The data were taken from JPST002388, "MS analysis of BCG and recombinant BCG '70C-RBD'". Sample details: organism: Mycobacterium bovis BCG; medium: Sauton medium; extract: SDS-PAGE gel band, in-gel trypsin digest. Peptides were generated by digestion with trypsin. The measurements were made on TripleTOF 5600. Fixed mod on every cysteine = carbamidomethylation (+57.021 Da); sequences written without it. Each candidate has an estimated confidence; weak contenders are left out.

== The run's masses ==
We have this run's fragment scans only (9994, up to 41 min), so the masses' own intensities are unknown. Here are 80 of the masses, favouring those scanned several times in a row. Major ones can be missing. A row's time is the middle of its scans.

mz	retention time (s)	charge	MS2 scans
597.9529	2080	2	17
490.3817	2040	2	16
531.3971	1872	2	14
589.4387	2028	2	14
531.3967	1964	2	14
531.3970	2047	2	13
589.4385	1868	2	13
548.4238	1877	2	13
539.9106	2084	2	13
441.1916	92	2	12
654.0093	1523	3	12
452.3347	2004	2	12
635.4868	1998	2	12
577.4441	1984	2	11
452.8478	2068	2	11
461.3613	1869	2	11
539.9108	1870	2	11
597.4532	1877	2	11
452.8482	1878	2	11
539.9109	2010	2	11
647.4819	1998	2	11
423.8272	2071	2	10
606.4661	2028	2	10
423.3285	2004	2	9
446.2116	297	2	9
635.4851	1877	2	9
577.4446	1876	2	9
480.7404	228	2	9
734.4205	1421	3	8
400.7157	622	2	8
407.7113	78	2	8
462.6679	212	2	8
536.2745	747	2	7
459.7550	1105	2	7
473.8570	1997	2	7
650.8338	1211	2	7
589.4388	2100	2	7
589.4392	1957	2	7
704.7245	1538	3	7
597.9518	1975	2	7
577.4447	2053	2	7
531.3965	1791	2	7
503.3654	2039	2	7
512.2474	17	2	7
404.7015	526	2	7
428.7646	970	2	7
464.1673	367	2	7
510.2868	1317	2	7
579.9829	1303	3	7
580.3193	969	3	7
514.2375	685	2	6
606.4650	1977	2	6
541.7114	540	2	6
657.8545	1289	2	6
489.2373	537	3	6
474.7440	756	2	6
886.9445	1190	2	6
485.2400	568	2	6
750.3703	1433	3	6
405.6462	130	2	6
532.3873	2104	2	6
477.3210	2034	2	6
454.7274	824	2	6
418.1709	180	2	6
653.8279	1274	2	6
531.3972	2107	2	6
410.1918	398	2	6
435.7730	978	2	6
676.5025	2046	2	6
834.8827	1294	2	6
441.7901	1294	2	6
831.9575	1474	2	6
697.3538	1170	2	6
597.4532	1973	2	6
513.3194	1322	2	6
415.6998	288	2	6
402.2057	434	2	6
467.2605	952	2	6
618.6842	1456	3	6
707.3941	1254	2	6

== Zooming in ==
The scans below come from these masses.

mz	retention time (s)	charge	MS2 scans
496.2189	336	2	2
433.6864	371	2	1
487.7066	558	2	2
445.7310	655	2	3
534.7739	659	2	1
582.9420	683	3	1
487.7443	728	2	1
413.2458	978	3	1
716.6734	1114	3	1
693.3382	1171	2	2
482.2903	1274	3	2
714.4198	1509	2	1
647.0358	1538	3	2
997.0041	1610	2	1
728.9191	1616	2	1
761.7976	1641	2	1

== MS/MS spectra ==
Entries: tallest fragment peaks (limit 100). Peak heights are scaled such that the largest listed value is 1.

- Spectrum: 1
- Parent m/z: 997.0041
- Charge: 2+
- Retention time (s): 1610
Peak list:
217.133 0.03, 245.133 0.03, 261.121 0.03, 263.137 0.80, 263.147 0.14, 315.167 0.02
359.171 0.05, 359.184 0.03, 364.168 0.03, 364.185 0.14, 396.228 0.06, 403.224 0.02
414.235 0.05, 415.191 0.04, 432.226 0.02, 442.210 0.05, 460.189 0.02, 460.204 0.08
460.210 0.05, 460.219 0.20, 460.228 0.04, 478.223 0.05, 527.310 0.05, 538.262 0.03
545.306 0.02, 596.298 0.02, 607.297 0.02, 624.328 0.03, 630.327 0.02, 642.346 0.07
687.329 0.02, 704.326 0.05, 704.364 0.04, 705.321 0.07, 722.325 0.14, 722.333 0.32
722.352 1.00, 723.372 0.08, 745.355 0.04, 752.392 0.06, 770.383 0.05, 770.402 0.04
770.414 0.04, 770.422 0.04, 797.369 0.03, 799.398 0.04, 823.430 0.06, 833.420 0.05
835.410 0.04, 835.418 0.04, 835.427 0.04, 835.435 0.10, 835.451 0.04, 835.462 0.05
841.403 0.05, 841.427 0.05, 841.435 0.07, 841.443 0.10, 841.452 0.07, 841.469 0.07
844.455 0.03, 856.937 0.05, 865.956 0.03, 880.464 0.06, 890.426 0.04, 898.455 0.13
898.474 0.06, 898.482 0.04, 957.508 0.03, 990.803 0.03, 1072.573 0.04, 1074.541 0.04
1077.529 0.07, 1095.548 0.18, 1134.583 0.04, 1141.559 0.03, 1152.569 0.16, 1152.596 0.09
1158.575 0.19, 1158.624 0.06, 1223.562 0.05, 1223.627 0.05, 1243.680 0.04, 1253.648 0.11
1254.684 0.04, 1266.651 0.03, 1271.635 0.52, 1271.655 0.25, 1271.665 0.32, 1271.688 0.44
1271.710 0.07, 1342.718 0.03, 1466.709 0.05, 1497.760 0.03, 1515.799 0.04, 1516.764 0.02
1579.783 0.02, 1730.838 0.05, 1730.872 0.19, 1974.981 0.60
Matched peaks:
y2-H2O+ 245.13
internal-PY 261.12
y2+ 263.14
b4+ 315.17
internal-PFN 359.17
y3+ 364.19
b5-H2O+ 396.23
b5+ 414.24
y4-H2O+ 460.22
y4+ 478.22
b6+ 527.31
y5-H2O+ 607.30
b7-H2O+ 624.33
b7+ 642.35
y6-NH3+ 705.32
y6+ 722.35
b8-H2O+ 752.39
b8+ 770.40
b9-H2O+ 823.43
y7+ 835.44
b9+ 841.44
b10-H2O+ 880.46
b10+ 898.46
y9-H2O+ 1077.53
y9+ 1095.55
b12-NH3+ 1141.56
y10+ 1152.57
b12+ 1158.58
y11+ 1223.63
a13+ 1243.68
b13-H2O+ 1253.65
b13+ 1271.67
y13+ 1466.71
b15-H2O+ 1497.76
b15+ 1515.80
y14+ 1579.78
b17+ 1730.87
Proposed peptides:
1. VAGSVLDQAGPYLPFNTPF - 0.99

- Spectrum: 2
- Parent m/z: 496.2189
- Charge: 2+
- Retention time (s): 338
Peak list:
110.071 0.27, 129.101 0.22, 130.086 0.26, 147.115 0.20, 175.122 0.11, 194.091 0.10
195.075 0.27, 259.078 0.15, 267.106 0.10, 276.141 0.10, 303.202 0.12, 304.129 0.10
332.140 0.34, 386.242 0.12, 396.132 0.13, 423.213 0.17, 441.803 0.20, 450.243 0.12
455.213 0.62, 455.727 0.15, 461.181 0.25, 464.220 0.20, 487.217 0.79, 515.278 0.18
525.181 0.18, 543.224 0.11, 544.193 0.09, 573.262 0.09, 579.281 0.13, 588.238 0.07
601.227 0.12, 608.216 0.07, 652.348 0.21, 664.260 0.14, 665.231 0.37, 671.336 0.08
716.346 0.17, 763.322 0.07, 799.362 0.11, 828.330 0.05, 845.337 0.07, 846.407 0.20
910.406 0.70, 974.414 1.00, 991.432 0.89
Matched peaks:
immonium H 110.07
y1-H2O+ 129.10
y1-NH3+ 130.09
y1+ 147.12
b2-NH3+ 259.08
y3+ 303.20
y4-CH4SO+ 386.24
b3-NH3+ 396.13
y4+ 450.24
precursor-CH4SO++ 464.22
precursor-H2O++ 487.22
b4-NH3+ 525.18
y5+ 579.28
y6-CH4SO+ 652.35
y6+ 716.35
b7+ 845.34
precursor+ 991.43
Proposed peptides:
1. QM(ox)HEM(ox)GVK - 0.99

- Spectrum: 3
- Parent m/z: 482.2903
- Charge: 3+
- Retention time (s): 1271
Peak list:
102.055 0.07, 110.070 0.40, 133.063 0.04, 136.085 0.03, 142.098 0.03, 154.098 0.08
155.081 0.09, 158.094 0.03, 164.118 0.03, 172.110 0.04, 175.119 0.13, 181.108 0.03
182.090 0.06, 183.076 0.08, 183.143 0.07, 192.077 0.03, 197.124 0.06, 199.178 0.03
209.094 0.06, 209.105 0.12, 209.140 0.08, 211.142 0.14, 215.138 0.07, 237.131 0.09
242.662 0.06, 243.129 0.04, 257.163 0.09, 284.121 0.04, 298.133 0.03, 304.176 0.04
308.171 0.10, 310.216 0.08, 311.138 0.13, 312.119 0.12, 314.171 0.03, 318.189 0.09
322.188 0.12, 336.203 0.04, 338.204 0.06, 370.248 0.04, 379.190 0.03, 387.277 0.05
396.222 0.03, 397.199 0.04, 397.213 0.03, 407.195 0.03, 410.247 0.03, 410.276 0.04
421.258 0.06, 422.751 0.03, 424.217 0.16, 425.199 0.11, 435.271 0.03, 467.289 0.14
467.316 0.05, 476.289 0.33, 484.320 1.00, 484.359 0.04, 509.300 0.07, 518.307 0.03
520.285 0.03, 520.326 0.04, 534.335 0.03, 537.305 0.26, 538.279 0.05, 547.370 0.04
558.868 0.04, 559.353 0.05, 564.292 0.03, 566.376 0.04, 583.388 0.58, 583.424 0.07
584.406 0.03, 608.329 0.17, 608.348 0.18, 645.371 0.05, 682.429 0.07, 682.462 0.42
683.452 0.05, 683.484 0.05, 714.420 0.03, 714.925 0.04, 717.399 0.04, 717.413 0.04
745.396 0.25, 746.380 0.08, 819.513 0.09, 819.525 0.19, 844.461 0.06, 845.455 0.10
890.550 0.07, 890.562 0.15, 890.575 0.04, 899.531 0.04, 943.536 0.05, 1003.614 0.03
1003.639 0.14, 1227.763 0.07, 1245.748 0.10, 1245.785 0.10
Matched peaks:
immonium E 102.06
immonium H 110.07
y1-NH3+ 158.09
a2+ 172.11
y1+ 175.12
internal-AH-CO 181.11
b2-H2O+ 182.09
b2-NH3+ 183.08
internal-AH 209.11
internal-HV-CO 209.14
internal-PL 211.14
internal-HV 237.13
y4++ 242.66
y2-NH3+ 257.16
internal-AHV 308.17
internal-VPL 310.22
b3-H2O+ 311.14
b3-NH3+ 312.12
internal-AEL 314.17
internal-LAH 322.19
internal-HVV 336.20
y3-NH3+ 370.25
y3+ 387.28
y7++ 410.28
internal-LAHV 421.26
b8-H2O++ 422.75
b4-H2O+ 424.22
b4-NH3+ 425.20
internal-LLAH 435.27
y4-NH3+ 467.29
precursor-H2O+++ 476.29
y4+ 484.32
b5-H2O+ 537.31
b5-NH3+ 538.28
y10++ 558.87
y5-NH3+ 566.38
y5+ 583.39
b6-H2O+ 608.35
y6+ 682.46
b7-H2O+ 745.40
b7-NH3+ 746.38
y7+ 819.53
b8-H2O+ 844.46
b8-NH3+ 845.46
y8+ 890.56
b9-H2O+ 943.54
y9+ 1003.64
y11-H2O+ 1227.76
y11+ 1245.79
Proposed peptides:
1. QAELLAHVVPLVR - 0.99

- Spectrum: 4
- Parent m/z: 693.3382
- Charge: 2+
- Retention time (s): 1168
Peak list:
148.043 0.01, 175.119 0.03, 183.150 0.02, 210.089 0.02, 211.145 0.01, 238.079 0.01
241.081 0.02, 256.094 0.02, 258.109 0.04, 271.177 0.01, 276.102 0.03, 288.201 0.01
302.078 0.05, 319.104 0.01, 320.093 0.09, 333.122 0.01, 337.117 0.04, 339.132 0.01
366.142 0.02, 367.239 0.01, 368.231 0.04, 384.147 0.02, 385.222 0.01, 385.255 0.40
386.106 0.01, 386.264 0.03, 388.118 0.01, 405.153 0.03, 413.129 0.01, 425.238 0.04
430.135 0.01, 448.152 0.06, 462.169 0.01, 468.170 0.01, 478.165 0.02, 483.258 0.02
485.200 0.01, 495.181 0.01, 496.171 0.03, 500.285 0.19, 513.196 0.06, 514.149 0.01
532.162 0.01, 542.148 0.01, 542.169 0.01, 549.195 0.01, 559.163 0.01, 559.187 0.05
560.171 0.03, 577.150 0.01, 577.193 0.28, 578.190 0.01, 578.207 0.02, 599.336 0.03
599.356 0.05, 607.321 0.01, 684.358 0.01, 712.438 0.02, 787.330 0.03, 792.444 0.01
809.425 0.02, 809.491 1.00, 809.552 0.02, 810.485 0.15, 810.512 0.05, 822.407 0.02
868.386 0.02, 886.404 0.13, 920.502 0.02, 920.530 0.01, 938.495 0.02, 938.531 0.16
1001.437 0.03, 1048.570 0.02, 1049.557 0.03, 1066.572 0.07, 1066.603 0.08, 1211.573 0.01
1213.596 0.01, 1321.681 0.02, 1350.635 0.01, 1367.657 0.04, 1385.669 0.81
Matched peaks:
y1+ 175.12
internal-PL-CO 183.15
internal-PL 211.15
b3-CH4SO+ 256.09
internal-QE 258.11
y2-NH3+ 271.18
internal-M(ox)Q 276.10
y2+ 288.20
b3-H2O+ 302.08
b3+ 320.09
internal-GM(ox)Q 333.12
y3-NH3+ 368.23
b4-CH4SO+ 384.15
y3+ 385.26
y3+ 13C 386.26
internal-PLVD 425.24
b4-H2O+ 430.14
b4+ 448.15
internal-GM(ox)QE 462.17
y4-NH3+ 483.26
y4+ 500.29
b5-CH4SO+ 513.20
a5+ 549.20
b5-H2O+ 559.19
b5-NH3+ 560.17
b5+ 577.19
b5+ 13C 578.19
y5+ 599.36
y10++ 607.32
y6+ 712.44
b7+ 787.33
y7+ 809.49
y7+ 13C 810.49
b8-CH4SO+ 822.41
b8-H2O+ 868.39
b8+ 886.40
y8-H2O+ 920.53
y8+ 938.53
b9+ 1001.44
y9-H2O+ 1048.57
y9-NH3+ 1049.56
y9+ 1066.60
b11+ 1211.57
precursor+ 1385.67
Proposed peptides:
1. DGM(ox)QEPLVDPLR - 0.99

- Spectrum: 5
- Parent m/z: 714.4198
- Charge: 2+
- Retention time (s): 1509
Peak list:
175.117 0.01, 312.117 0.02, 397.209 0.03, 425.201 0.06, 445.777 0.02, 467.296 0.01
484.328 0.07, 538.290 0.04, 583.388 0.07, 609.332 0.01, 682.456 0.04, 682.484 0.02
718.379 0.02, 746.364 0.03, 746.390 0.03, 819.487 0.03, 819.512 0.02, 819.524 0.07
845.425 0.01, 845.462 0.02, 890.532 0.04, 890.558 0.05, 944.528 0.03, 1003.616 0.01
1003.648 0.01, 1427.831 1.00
Against scan 3, the neutral mass is about 17.02 Da lighter. Shared peaks include scan 3's y1+, y4+, y5+, y6+, y7+, y8+ and y9+.
Matched peaks:
y1+ 175.12
b3+ 312.12
a4+ 397.21
b4+ 425.20
y8++ 445.78
y4-NH3+ 467.30
y4+ 484.33
b5+ 538.29
y5+ 583.39
b6+ 609.33
y6+ 682.46
b7+ 746.39
y7+ 819.52
b8+ 845.46
y8+ 890.56
b9+ 944.53
y9+ 1003.65
precursor+ 1427.83
Proposed peptides:
1. (pyro)-QAELLAHVVPLVR - 0.99

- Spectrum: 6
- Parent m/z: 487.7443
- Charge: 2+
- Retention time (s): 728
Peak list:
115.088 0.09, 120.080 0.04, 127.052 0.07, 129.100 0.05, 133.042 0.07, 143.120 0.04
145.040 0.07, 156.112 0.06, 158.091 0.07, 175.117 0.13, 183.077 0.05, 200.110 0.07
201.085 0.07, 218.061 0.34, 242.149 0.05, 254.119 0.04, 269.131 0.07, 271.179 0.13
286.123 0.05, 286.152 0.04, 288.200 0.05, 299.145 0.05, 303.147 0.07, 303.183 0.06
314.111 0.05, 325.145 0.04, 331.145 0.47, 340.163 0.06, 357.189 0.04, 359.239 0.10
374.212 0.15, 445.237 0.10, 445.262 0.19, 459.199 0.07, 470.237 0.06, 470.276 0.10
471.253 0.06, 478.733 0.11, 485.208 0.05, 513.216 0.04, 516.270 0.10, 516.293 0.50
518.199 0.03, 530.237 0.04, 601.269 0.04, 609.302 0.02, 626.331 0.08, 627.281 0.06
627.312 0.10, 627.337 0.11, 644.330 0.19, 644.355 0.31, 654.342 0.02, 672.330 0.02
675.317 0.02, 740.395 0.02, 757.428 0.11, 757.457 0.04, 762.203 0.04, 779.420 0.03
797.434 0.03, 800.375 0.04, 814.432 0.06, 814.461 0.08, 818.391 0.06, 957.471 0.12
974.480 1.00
Matched peaks:
a1+ 133.04
y1-NH3+ 158.09
y1+ 175.12
b2+ 218.06
internal-LQ 242.15
y2-NH3+ 286.15
a3+ 303.15
y2+ 303.18
b3+ 331.15
y3-NH3+ 357.19
y3+ 374.21
y4+ 445.26
b4+ 459.20
precursor-H2O++ 478.73
b5-NH3+ 513.22
y5+ 516.29
b5+ 530.24
b6+ 601.27
y6-NH3+ 627.31
a7+ 644.33
y6+ 644.36
b7+ 672.33
y7-NH3+ 740.40
y7+ 757.43
y8-NH3+ 797.43
b8+ 800.38
y8+ 814.46
precursor+ 974.48
Proposed peptides:
1. CGLQAAAQR - 0.99

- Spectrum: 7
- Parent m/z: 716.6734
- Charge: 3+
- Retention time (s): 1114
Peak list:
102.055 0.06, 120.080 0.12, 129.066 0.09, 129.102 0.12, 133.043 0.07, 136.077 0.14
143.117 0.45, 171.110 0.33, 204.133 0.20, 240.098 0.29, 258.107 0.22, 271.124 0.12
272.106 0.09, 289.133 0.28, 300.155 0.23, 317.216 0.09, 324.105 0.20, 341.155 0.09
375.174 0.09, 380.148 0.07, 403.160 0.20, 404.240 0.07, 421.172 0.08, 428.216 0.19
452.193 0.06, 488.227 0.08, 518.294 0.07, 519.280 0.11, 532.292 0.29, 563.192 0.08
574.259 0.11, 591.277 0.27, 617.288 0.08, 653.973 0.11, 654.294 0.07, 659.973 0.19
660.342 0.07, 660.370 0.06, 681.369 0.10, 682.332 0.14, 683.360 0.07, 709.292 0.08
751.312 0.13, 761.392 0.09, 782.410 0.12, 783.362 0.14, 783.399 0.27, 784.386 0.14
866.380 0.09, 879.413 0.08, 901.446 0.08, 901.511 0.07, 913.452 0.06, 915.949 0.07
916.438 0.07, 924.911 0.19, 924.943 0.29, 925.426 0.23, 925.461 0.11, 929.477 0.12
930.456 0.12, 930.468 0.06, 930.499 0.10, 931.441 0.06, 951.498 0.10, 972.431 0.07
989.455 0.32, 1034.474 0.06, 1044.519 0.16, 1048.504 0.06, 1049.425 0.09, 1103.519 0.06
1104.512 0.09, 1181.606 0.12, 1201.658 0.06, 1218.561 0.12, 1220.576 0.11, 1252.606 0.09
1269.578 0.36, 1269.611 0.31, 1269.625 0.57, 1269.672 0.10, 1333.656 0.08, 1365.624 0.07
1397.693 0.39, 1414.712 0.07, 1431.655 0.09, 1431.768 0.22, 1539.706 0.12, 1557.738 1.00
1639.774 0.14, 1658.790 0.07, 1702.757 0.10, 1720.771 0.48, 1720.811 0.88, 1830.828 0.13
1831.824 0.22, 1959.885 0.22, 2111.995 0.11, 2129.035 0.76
Matched peaks:
immonium E 102.06
immonium F 120.08
internal-GA 129.07
y1-H2O+ 129.10
immonium C(cam) 133.04
immonium Y 136.08
a2+ 143.12
b2+ 171.11
y2+ 204.13
internal-EQ-H2O 240.10
internal-EQ 258.11
internal-CK 289.13
b3+ 300.16
y3+ 317.22
internal-YC 324.11
internal-TYN(deam) 380.15
internal-EQY-H2O 403.16
y4+ 404.24
internal-EQY 421.17
b4+ 428.22
internal-YCK 452.19
y5+ 519.28
b5-NH3+ 574.26
b5+ 591.28
y17+++ 659.97
y6+ 682.33
b6+ 751.31
y7+ 783.40
b7+ 879.41
y8-NH3+ 913.45
y16-H2O++ 915.95
y16-H2O++ 13C 916.44
y16++ 924.94
y8+ 930.46
y17++ 989.46
y9+ 1044.52
b10+ 1104.51
b11+ 1218.56
y12-NH3+ 1252.61
y12+ 1269.61
b12+ 1365.62
y13+ 1397.69
y14-H2O+ 1539.71
y14+ 1557.74
y15-H2O+ 1702.76
y15+ 1720.81
y16-H2O+ 1830.83
b16+ 1831.82
y17-H2O+ 1959.89
Proposed peptides:
1. GIEQYCKPGANFTYN(deam)SIGK - 0.95

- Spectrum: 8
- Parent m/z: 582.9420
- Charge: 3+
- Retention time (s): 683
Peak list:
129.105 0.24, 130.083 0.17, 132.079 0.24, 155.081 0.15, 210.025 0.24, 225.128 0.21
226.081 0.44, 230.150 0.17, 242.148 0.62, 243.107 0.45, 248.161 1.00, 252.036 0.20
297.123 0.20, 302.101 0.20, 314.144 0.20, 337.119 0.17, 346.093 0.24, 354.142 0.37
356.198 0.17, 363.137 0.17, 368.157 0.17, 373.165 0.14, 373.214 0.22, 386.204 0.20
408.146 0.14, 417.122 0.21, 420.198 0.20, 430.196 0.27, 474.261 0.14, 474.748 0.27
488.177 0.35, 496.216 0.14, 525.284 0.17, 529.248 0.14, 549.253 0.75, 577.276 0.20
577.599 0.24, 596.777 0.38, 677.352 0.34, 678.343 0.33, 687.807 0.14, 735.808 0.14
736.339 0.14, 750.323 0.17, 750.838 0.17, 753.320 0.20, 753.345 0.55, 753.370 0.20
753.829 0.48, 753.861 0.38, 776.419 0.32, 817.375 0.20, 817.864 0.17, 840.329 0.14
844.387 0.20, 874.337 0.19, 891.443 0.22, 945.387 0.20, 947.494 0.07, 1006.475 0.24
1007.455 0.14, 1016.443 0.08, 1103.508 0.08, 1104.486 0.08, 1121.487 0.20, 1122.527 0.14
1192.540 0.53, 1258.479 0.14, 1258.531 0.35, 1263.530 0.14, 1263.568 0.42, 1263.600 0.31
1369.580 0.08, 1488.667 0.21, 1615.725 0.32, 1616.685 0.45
Matched peaks:
y1-H2O+ 129.11
y1-NH3+ 130.08
b2-NH3+ 225.13
y2-H2O+ 230.15
b2+ 242.15
internal-QN 243.11
y2+ 248.16
internal-ADD 302.10
internal-NQA 314.14
internal-DDD 346.09
b3+ 356.20
internal-ADDD 417.12
internal-KEGD 430.20
y5+ 549.25
precursor-NH3+++ 577.28
y11++ 596.78
y6+ 677.35
y13-NH3++ 687.81
b14++ 750.32
y14++ 753.35
y7+ 776.42
y15++ 817.38
y15++ 13C 817.86
y8+ 891.44
y9+ 1006.48
y10-H2O+ 1103.51
y10-NH3+ 1104.49
y10+ 1121.49
y11+ 1192.54
y12+ 1263.57
y14-NH3+ 1488.67
y15-H2O+ 1615.73
y15-NH3+ 1616.69
Proposed peptides:
1. IQNQAADDDVKEGDTK - 0.99

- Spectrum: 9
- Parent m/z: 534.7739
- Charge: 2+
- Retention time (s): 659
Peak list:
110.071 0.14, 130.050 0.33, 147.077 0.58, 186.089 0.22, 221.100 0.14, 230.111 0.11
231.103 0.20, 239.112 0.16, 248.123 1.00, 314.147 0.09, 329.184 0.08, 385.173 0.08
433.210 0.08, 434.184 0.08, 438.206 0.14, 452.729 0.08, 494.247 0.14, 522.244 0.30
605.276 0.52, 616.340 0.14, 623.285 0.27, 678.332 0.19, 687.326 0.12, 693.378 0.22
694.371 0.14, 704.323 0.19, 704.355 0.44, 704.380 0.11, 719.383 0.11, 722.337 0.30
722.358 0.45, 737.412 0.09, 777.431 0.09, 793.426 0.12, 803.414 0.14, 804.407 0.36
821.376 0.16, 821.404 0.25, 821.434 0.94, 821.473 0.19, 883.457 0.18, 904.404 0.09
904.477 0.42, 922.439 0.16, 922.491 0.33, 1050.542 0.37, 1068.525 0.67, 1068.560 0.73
Matched peaks:
immonium H 110.07
y1-NH3+ 130.05
y1+ 147.08
b2+ 186.09
y2-H2O+ 230.11
y2-NH3+ 231.10
b3-H2O+ 239.11
y2+ 248.12
internal-NAQ 314.15
y3-H2O+ 329.18
b4+ 385.17
internal-AQHT 438.21
b9-H2O++ 452.73
a5+ 494.25
b5+ 522.24
b6-H2O+ 605.28
b6+ 623.29
a7+ 694.37
b7-H2O+ 704.36
b7+ 722.36
a8+ 793.43
b8-H2O+ 803.41
b8-NH3+ 804.41
b8+ 821.43
y8+ 883.46
b9-H2O+ 904.48
b9+ 922.49
precursor+ 1068.56
Proposed peptides:
1. ANAQHTVVTQ - 0.99

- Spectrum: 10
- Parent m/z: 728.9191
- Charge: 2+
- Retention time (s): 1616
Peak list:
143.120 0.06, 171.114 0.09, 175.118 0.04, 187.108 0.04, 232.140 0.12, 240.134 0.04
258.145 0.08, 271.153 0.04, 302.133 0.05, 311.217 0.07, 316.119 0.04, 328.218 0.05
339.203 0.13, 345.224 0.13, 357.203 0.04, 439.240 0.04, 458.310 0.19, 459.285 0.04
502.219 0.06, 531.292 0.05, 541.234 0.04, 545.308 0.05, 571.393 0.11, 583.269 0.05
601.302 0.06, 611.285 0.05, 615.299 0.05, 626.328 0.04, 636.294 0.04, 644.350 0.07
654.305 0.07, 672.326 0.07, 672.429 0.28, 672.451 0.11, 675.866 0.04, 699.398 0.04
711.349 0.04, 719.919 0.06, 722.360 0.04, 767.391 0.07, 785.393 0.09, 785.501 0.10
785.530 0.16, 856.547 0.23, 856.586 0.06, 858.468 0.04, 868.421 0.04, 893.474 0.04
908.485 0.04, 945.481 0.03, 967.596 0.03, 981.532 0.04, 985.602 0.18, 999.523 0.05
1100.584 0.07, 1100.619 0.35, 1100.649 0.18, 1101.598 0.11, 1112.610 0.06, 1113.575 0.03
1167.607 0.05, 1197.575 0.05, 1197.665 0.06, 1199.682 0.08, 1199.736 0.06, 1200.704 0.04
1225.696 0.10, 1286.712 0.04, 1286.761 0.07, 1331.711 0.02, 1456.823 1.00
Matched peaks:
a2+ 143.12
b2+ 171.11
y1+ 175.12
internal-SV 187.11
y2+ 232.14
b3-H2O+ 240.13
b3+ 258.15
internal-SVD 302.13
internal-ITL 328.22
b4-H2O+ 339.20
y3+ 345.22
b4+ 357.20
y4+ 458.31
y5+ 571.39
b6-H2O+ 583.27
b6+ 601.30
b7-H2O+ 654.31
b7+ 672.33
y6+ 672.45
precursor-H2O++ 719.92
b8-H2O+ 767.39
b8+ 785.39
y7+ 785.53
y8+ 856.55
b9-H2O+ 868.42
y9-H2O+ 967.60
b10-H2O+ 981.53
y9+ 985.60
b10+ 999.52
y10+ 1100.62
b11+ 1112.61
y11+ 1199.68
y11+ 13C 1200.70
b12+ 1225.70
y12+ 1286.71
precursor+ 1456.82
Proposed peptides:
1. GLSVDEAITLLLGR - 0.99

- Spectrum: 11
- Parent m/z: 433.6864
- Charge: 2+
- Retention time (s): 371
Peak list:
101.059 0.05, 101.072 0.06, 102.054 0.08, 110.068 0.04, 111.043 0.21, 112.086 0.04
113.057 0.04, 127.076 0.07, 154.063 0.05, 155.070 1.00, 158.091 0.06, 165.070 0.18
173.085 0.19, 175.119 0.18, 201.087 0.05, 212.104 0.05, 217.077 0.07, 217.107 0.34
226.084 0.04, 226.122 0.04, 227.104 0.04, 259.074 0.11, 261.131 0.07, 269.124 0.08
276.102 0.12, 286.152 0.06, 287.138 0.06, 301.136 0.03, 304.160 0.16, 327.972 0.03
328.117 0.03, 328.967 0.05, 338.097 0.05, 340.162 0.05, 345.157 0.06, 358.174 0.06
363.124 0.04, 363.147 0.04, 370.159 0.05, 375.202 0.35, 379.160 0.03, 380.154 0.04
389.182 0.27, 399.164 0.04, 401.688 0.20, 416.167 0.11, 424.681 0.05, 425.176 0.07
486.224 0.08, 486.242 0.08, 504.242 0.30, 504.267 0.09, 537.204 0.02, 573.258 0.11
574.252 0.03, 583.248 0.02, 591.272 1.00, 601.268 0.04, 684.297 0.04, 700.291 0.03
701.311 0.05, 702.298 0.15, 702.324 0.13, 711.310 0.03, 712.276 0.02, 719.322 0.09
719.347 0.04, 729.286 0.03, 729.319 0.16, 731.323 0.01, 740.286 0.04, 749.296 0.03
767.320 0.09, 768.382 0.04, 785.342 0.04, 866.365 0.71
Matched peaks:
immonium Q 101.07
immonium E 102.05
immonium R-NH3 112.09
y1-NH3+ 158.09
y1+ 175.12
b2-CH4SO+ 212.10
b2-NH3+ 259.07
b2+ 276.10
y2-H2O+ 286.15
y2-NH3+ 287.14
y2+ 304.16
y3-NH3+ 358.17
y3+ 375.20
precursor-CH4SO++ 401.69
precursor-H2O++ 424.68
precursor-NH3++ 425.18
y4-H2O+ 486.22
y4+ 504.24
y5-H2O+ 573.26
y5-NH3+ 574.25
y5+ 591.27
y6-H2O+ 701.31
y6-NH3+ 702.30
y6+ 719.32
precursor+ 866.37
Proposed peptides:
1. M(ox)QSEAER - 0.99

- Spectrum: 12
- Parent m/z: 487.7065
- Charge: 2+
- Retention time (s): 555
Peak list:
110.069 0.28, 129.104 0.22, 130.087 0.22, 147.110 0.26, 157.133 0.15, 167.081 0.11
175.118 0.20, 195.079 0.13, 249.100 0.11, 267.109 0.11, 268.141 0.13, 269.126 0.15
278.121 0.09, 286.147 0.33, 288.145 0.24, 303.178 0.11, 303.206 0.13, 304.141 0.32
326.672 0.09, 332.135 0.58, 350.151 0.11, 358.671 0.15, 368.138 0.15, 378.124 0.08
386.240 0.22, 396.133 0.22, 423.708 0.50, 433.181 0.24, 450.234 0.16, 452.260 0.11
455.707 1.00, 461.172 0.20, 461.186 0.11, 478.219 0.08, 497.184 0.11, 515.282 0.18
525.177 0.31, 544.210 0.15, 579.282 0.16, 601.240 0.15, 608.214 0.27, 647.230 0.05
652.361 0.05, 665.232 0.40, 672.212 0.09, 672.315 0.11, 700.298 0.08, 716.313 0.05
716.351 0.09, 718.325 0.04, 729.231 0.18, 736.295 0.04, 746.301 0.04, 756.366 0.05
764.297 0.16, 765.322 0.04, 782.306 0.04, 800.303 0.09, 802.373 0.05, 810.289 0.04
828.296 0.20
Against scan 2, this peptide measures about 17.02 Da lighter. Recurring here: scan 2's y1+, y3+, y4+, y5+ and y6+. Moved by the same mass: scan 2's b7+ to 828.30.
Matched peaks:
immonium H 110.07
y1-H2O+ 129.10
y1-NH3+ 130.09
y1+ 147.11
b2-CH4SO+ 195.08
y3+ 303.21
y6-CH4SO++ 326.67
b3-CH4SO+ 332.14
y6-NH3++ 350.15
y6++ 358.67
a3+ 368.14
b3-H2O+ 378.12
y4-CH4SO+ 386.24
b3+ 396.13
internal-EM(ox)GV 433.18
y4+ 450.23
precursor-CH4SO++ 455.71
b4-CH4SO+ 461.17
a4+ 497.18
y5-CH4SO+ 515.28
b4+ 525.18
y5+ 579.28
b5-CH4SO+ 608.21
b6-CH4SO+ 665.23
b5+ 672.21
y6+ 716.35
b6+ 729.23
b7-CH4SO+ 764.30
a7+ 800.30
b7-H2O+ 810.29
b7+ 828.30
Proposed peptides:
1. (pyro)-QM(ox)HEM(ox)GVK - 0.99

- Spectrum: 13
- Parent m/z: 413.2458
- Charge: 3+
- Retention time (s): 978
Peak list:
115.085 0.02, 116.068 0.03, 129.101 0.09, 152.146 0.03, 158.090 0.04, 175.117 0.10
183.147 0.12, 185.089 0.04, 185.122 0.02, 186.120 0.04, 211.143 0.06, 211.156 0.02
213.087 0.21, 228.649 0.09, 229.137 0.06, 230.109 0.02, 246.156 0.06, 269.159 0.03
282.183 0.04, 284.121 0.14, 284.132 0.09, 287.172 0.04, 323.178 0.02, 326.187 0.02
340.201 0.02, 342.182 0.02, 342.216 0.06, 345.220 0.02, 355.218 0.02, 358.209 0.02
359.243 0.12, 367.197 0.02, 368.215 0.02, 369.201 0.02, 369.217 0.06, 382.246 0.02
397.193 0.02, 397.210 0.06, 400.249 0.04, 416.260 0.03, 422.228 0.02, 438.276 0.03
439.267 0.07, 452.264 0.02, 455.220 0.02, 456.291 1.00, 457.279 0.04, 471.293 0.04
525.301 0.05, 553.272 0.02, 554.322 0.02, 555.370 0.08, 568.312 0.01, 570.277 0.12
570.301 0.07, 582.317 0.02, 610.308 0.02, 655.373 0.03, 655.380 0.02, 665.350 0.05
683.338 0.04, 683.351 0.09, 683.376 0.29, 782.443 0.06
Matched peaks:
y1-NH3+ 158.09
y1+ 175.12
internal-PL-CO 183.15
internal-PD-CO 185.09
internal-GK 186.12
internal-PL 211.14
internal-PD 213.09
y4++ 228.65
y2-NH3+ 229.14
y2+ 246.16
b3-H2O+ 269.16
internal-PLA 282.18
internal-PDA 284.12
b3+ 287.17
b7++ 342.18
y3-NH3+ 342.22
y3+ 359.24
b4-NH3+ 367.20
internal-PDAL 397.21
y4-H2O+ 438.28
y4-NH3+ 439.27
y4+ 456.29
b6-NH3+ 553.27
y5+ 555.37
b6+ 570.28
a7+ 655.38
b7-H2O+ 665.35
b7+ 683.38
b8+ 782.44
Proposed peptides:
1. TGKPDALVPLAR - 0.99

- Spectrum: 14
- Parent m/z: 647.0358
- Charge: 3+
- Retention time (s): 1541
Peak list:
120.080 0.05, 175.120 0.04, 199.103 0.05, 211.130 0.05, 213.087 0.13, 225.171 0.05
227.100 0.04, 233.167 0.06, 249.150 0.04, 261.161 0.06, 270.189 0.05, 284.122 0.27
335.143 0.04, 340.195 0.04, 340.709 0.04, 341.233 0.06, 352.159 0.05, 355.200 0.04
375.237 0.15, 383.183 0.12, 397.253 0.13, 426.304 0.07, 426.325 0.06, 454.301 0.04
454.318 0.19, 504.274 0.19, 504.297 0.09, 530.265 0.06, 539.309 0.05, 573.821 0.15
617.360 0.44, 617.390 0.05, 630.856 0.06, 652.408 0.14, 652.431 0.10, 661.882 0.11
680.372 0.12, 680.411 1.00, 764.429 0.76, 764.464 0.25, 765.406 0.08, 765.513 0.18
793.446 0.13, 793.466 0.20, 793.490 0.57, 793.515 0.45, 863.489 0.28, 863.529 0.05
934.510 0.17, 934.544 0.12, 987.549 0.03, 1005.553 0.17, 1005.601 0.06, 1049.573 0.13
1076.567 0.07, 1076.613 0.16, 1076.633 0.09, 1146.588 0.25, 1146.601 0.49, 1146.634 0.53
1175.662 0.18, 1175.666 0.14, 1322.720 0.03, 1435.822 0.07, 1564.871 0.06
Matched peaks:
immonium F 120.08
y1+ 175.12
internal-PD 213.09
internal-PE 227.10
internal-FI-CO 233.17
internal-FI 261.16
b2+ 270.19
internal-PDA 284.12
b6++ 340.71
b3+ 341.23
y3+ 375.24
b7++ 397.25
a4+ 426.33
b4+ 454.32
y4+ 504.27
internal-PDAVF 530.27
y10++ 573.82
y5+ 617.36
a6+ 652.41
b12++ 661.88
b6+ 680.41
y6+ 764.43
b7+ 793.49
y7+ 863.49
y8+ 934.54
b9-H2O+ 987.55
b9+ 1005.55
y9+ 1049.57
b10+ 1076.61
y10+ 1146.60
b11+ 1175.67
b12+ 1322.72
b13+ 1435.82
b14+ 1564.87
Proposed peptides:
1. RLAIPELPDAVFIESLR - 0.99

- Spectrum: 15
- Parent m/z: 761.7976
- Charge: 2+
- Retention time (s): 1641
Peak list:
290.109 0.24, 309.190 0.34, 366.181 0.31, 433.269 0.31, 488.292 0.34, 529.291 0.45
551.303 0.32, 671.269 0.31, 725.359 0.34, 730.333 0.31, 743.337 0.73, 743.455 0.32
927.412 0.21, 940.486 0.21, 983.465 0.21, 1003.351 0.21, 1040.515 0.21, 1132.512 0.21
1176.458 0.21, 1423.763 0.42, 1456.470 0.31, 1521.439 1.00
Matched peaks: no ion series assigned
Proposed peptides: unknown

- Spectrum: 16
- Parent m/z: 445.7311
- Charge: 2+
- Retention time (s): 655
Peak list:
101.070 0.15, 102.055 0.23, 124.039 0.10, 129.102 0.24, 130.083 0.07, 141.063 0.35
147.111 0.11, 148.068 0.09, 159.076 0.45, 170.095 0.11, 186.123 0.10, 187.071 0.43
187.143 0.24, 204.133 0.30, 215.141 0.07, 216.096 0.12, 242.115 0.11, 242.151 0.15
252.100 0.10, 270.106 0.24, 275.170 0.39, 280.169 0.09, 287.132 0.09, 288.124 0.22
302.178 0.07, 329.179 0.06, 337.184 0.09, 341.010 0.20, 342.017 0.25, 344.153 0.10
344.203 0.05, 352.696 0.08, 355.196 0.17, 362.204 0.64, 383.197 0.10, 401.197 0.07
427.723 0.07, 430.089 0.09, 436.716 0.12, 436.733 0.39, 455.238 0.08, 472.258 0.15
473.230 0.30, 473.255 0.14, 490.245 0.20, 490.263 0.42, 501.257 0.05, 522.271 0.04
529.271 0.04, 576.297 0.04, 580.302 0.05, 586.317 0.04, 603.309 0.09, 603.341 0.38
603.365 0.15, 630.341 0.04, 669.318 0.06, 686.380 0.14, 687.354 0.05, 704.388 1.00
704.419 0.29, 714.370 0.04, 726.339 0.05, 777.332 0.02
Matched peaks:
immonium Q 101.07
immonium E 102.06
y1-H2O+ 129.10
y1-NH3+ 130.08
y1+ 147.11
a2+ 159.08
y2-H2O+ 186.12
b2+ 187.07
internal-TL-CO 187.14
y2+ 204.13
internal-TL 215.14
internal-QS 216.10
internal-LQ 242.15
b3-H2O+ 270.11
y3+ 275.17
internal-QSA 287.13
b3+ 288.12
y6++ 302.18
internal-LQS 329.18
internal-QSAG 344.15
y4-H2O+ 344.20
y7++ 352.70
y4+ 362.20
b4-H2O+ 383.20
b4+ 401.20
precursor-H2O++ 436.73
y5-H2O+ 472.26
y5-NH3+ 473.23
y5+ 490.26
b5+ 529.27
y6-NH3+ 586.32
y6+ 603.34
b7-H2O+ 669.32
y7-H2O+ 686.38
b7+ 687.35
y7+ 704.39
b8-H2O+ 726.34
Proposed peptides:
1. GETLQSAGK - 0.99

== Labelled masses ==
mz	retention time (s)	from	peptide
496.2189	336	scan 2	QM(ox)HEM(ox)GVK
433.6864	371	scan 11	M(ox)QSEAER
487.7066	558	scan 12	(pyro)-QM(ox)HEM(ox)GVK
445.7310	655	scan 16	GETLQSAGK
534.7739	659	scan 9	ANAQHTVVTQ
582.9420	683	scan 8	IQNQAADDDVKEGDTK
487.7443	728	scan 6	CGLQAAAQR
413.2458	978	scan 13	TGKPDALVPLAR
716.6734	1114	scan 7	GIEQYCKPGANFTYN(deam)SIGK
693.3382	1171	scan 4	DGM(ox)QEPLVDPLR
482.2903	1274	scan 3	QAELLAHVVPLVR
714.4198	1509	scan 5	(pyro)-QAELLAHVVPLVR
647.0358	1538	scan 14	RLAIPELPDAVFIESLR
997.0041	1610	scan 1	VAGSVLDQAGPYLPFNTPF
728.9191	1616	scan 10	GLSVDEAITLLLGR
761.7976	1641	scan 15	no label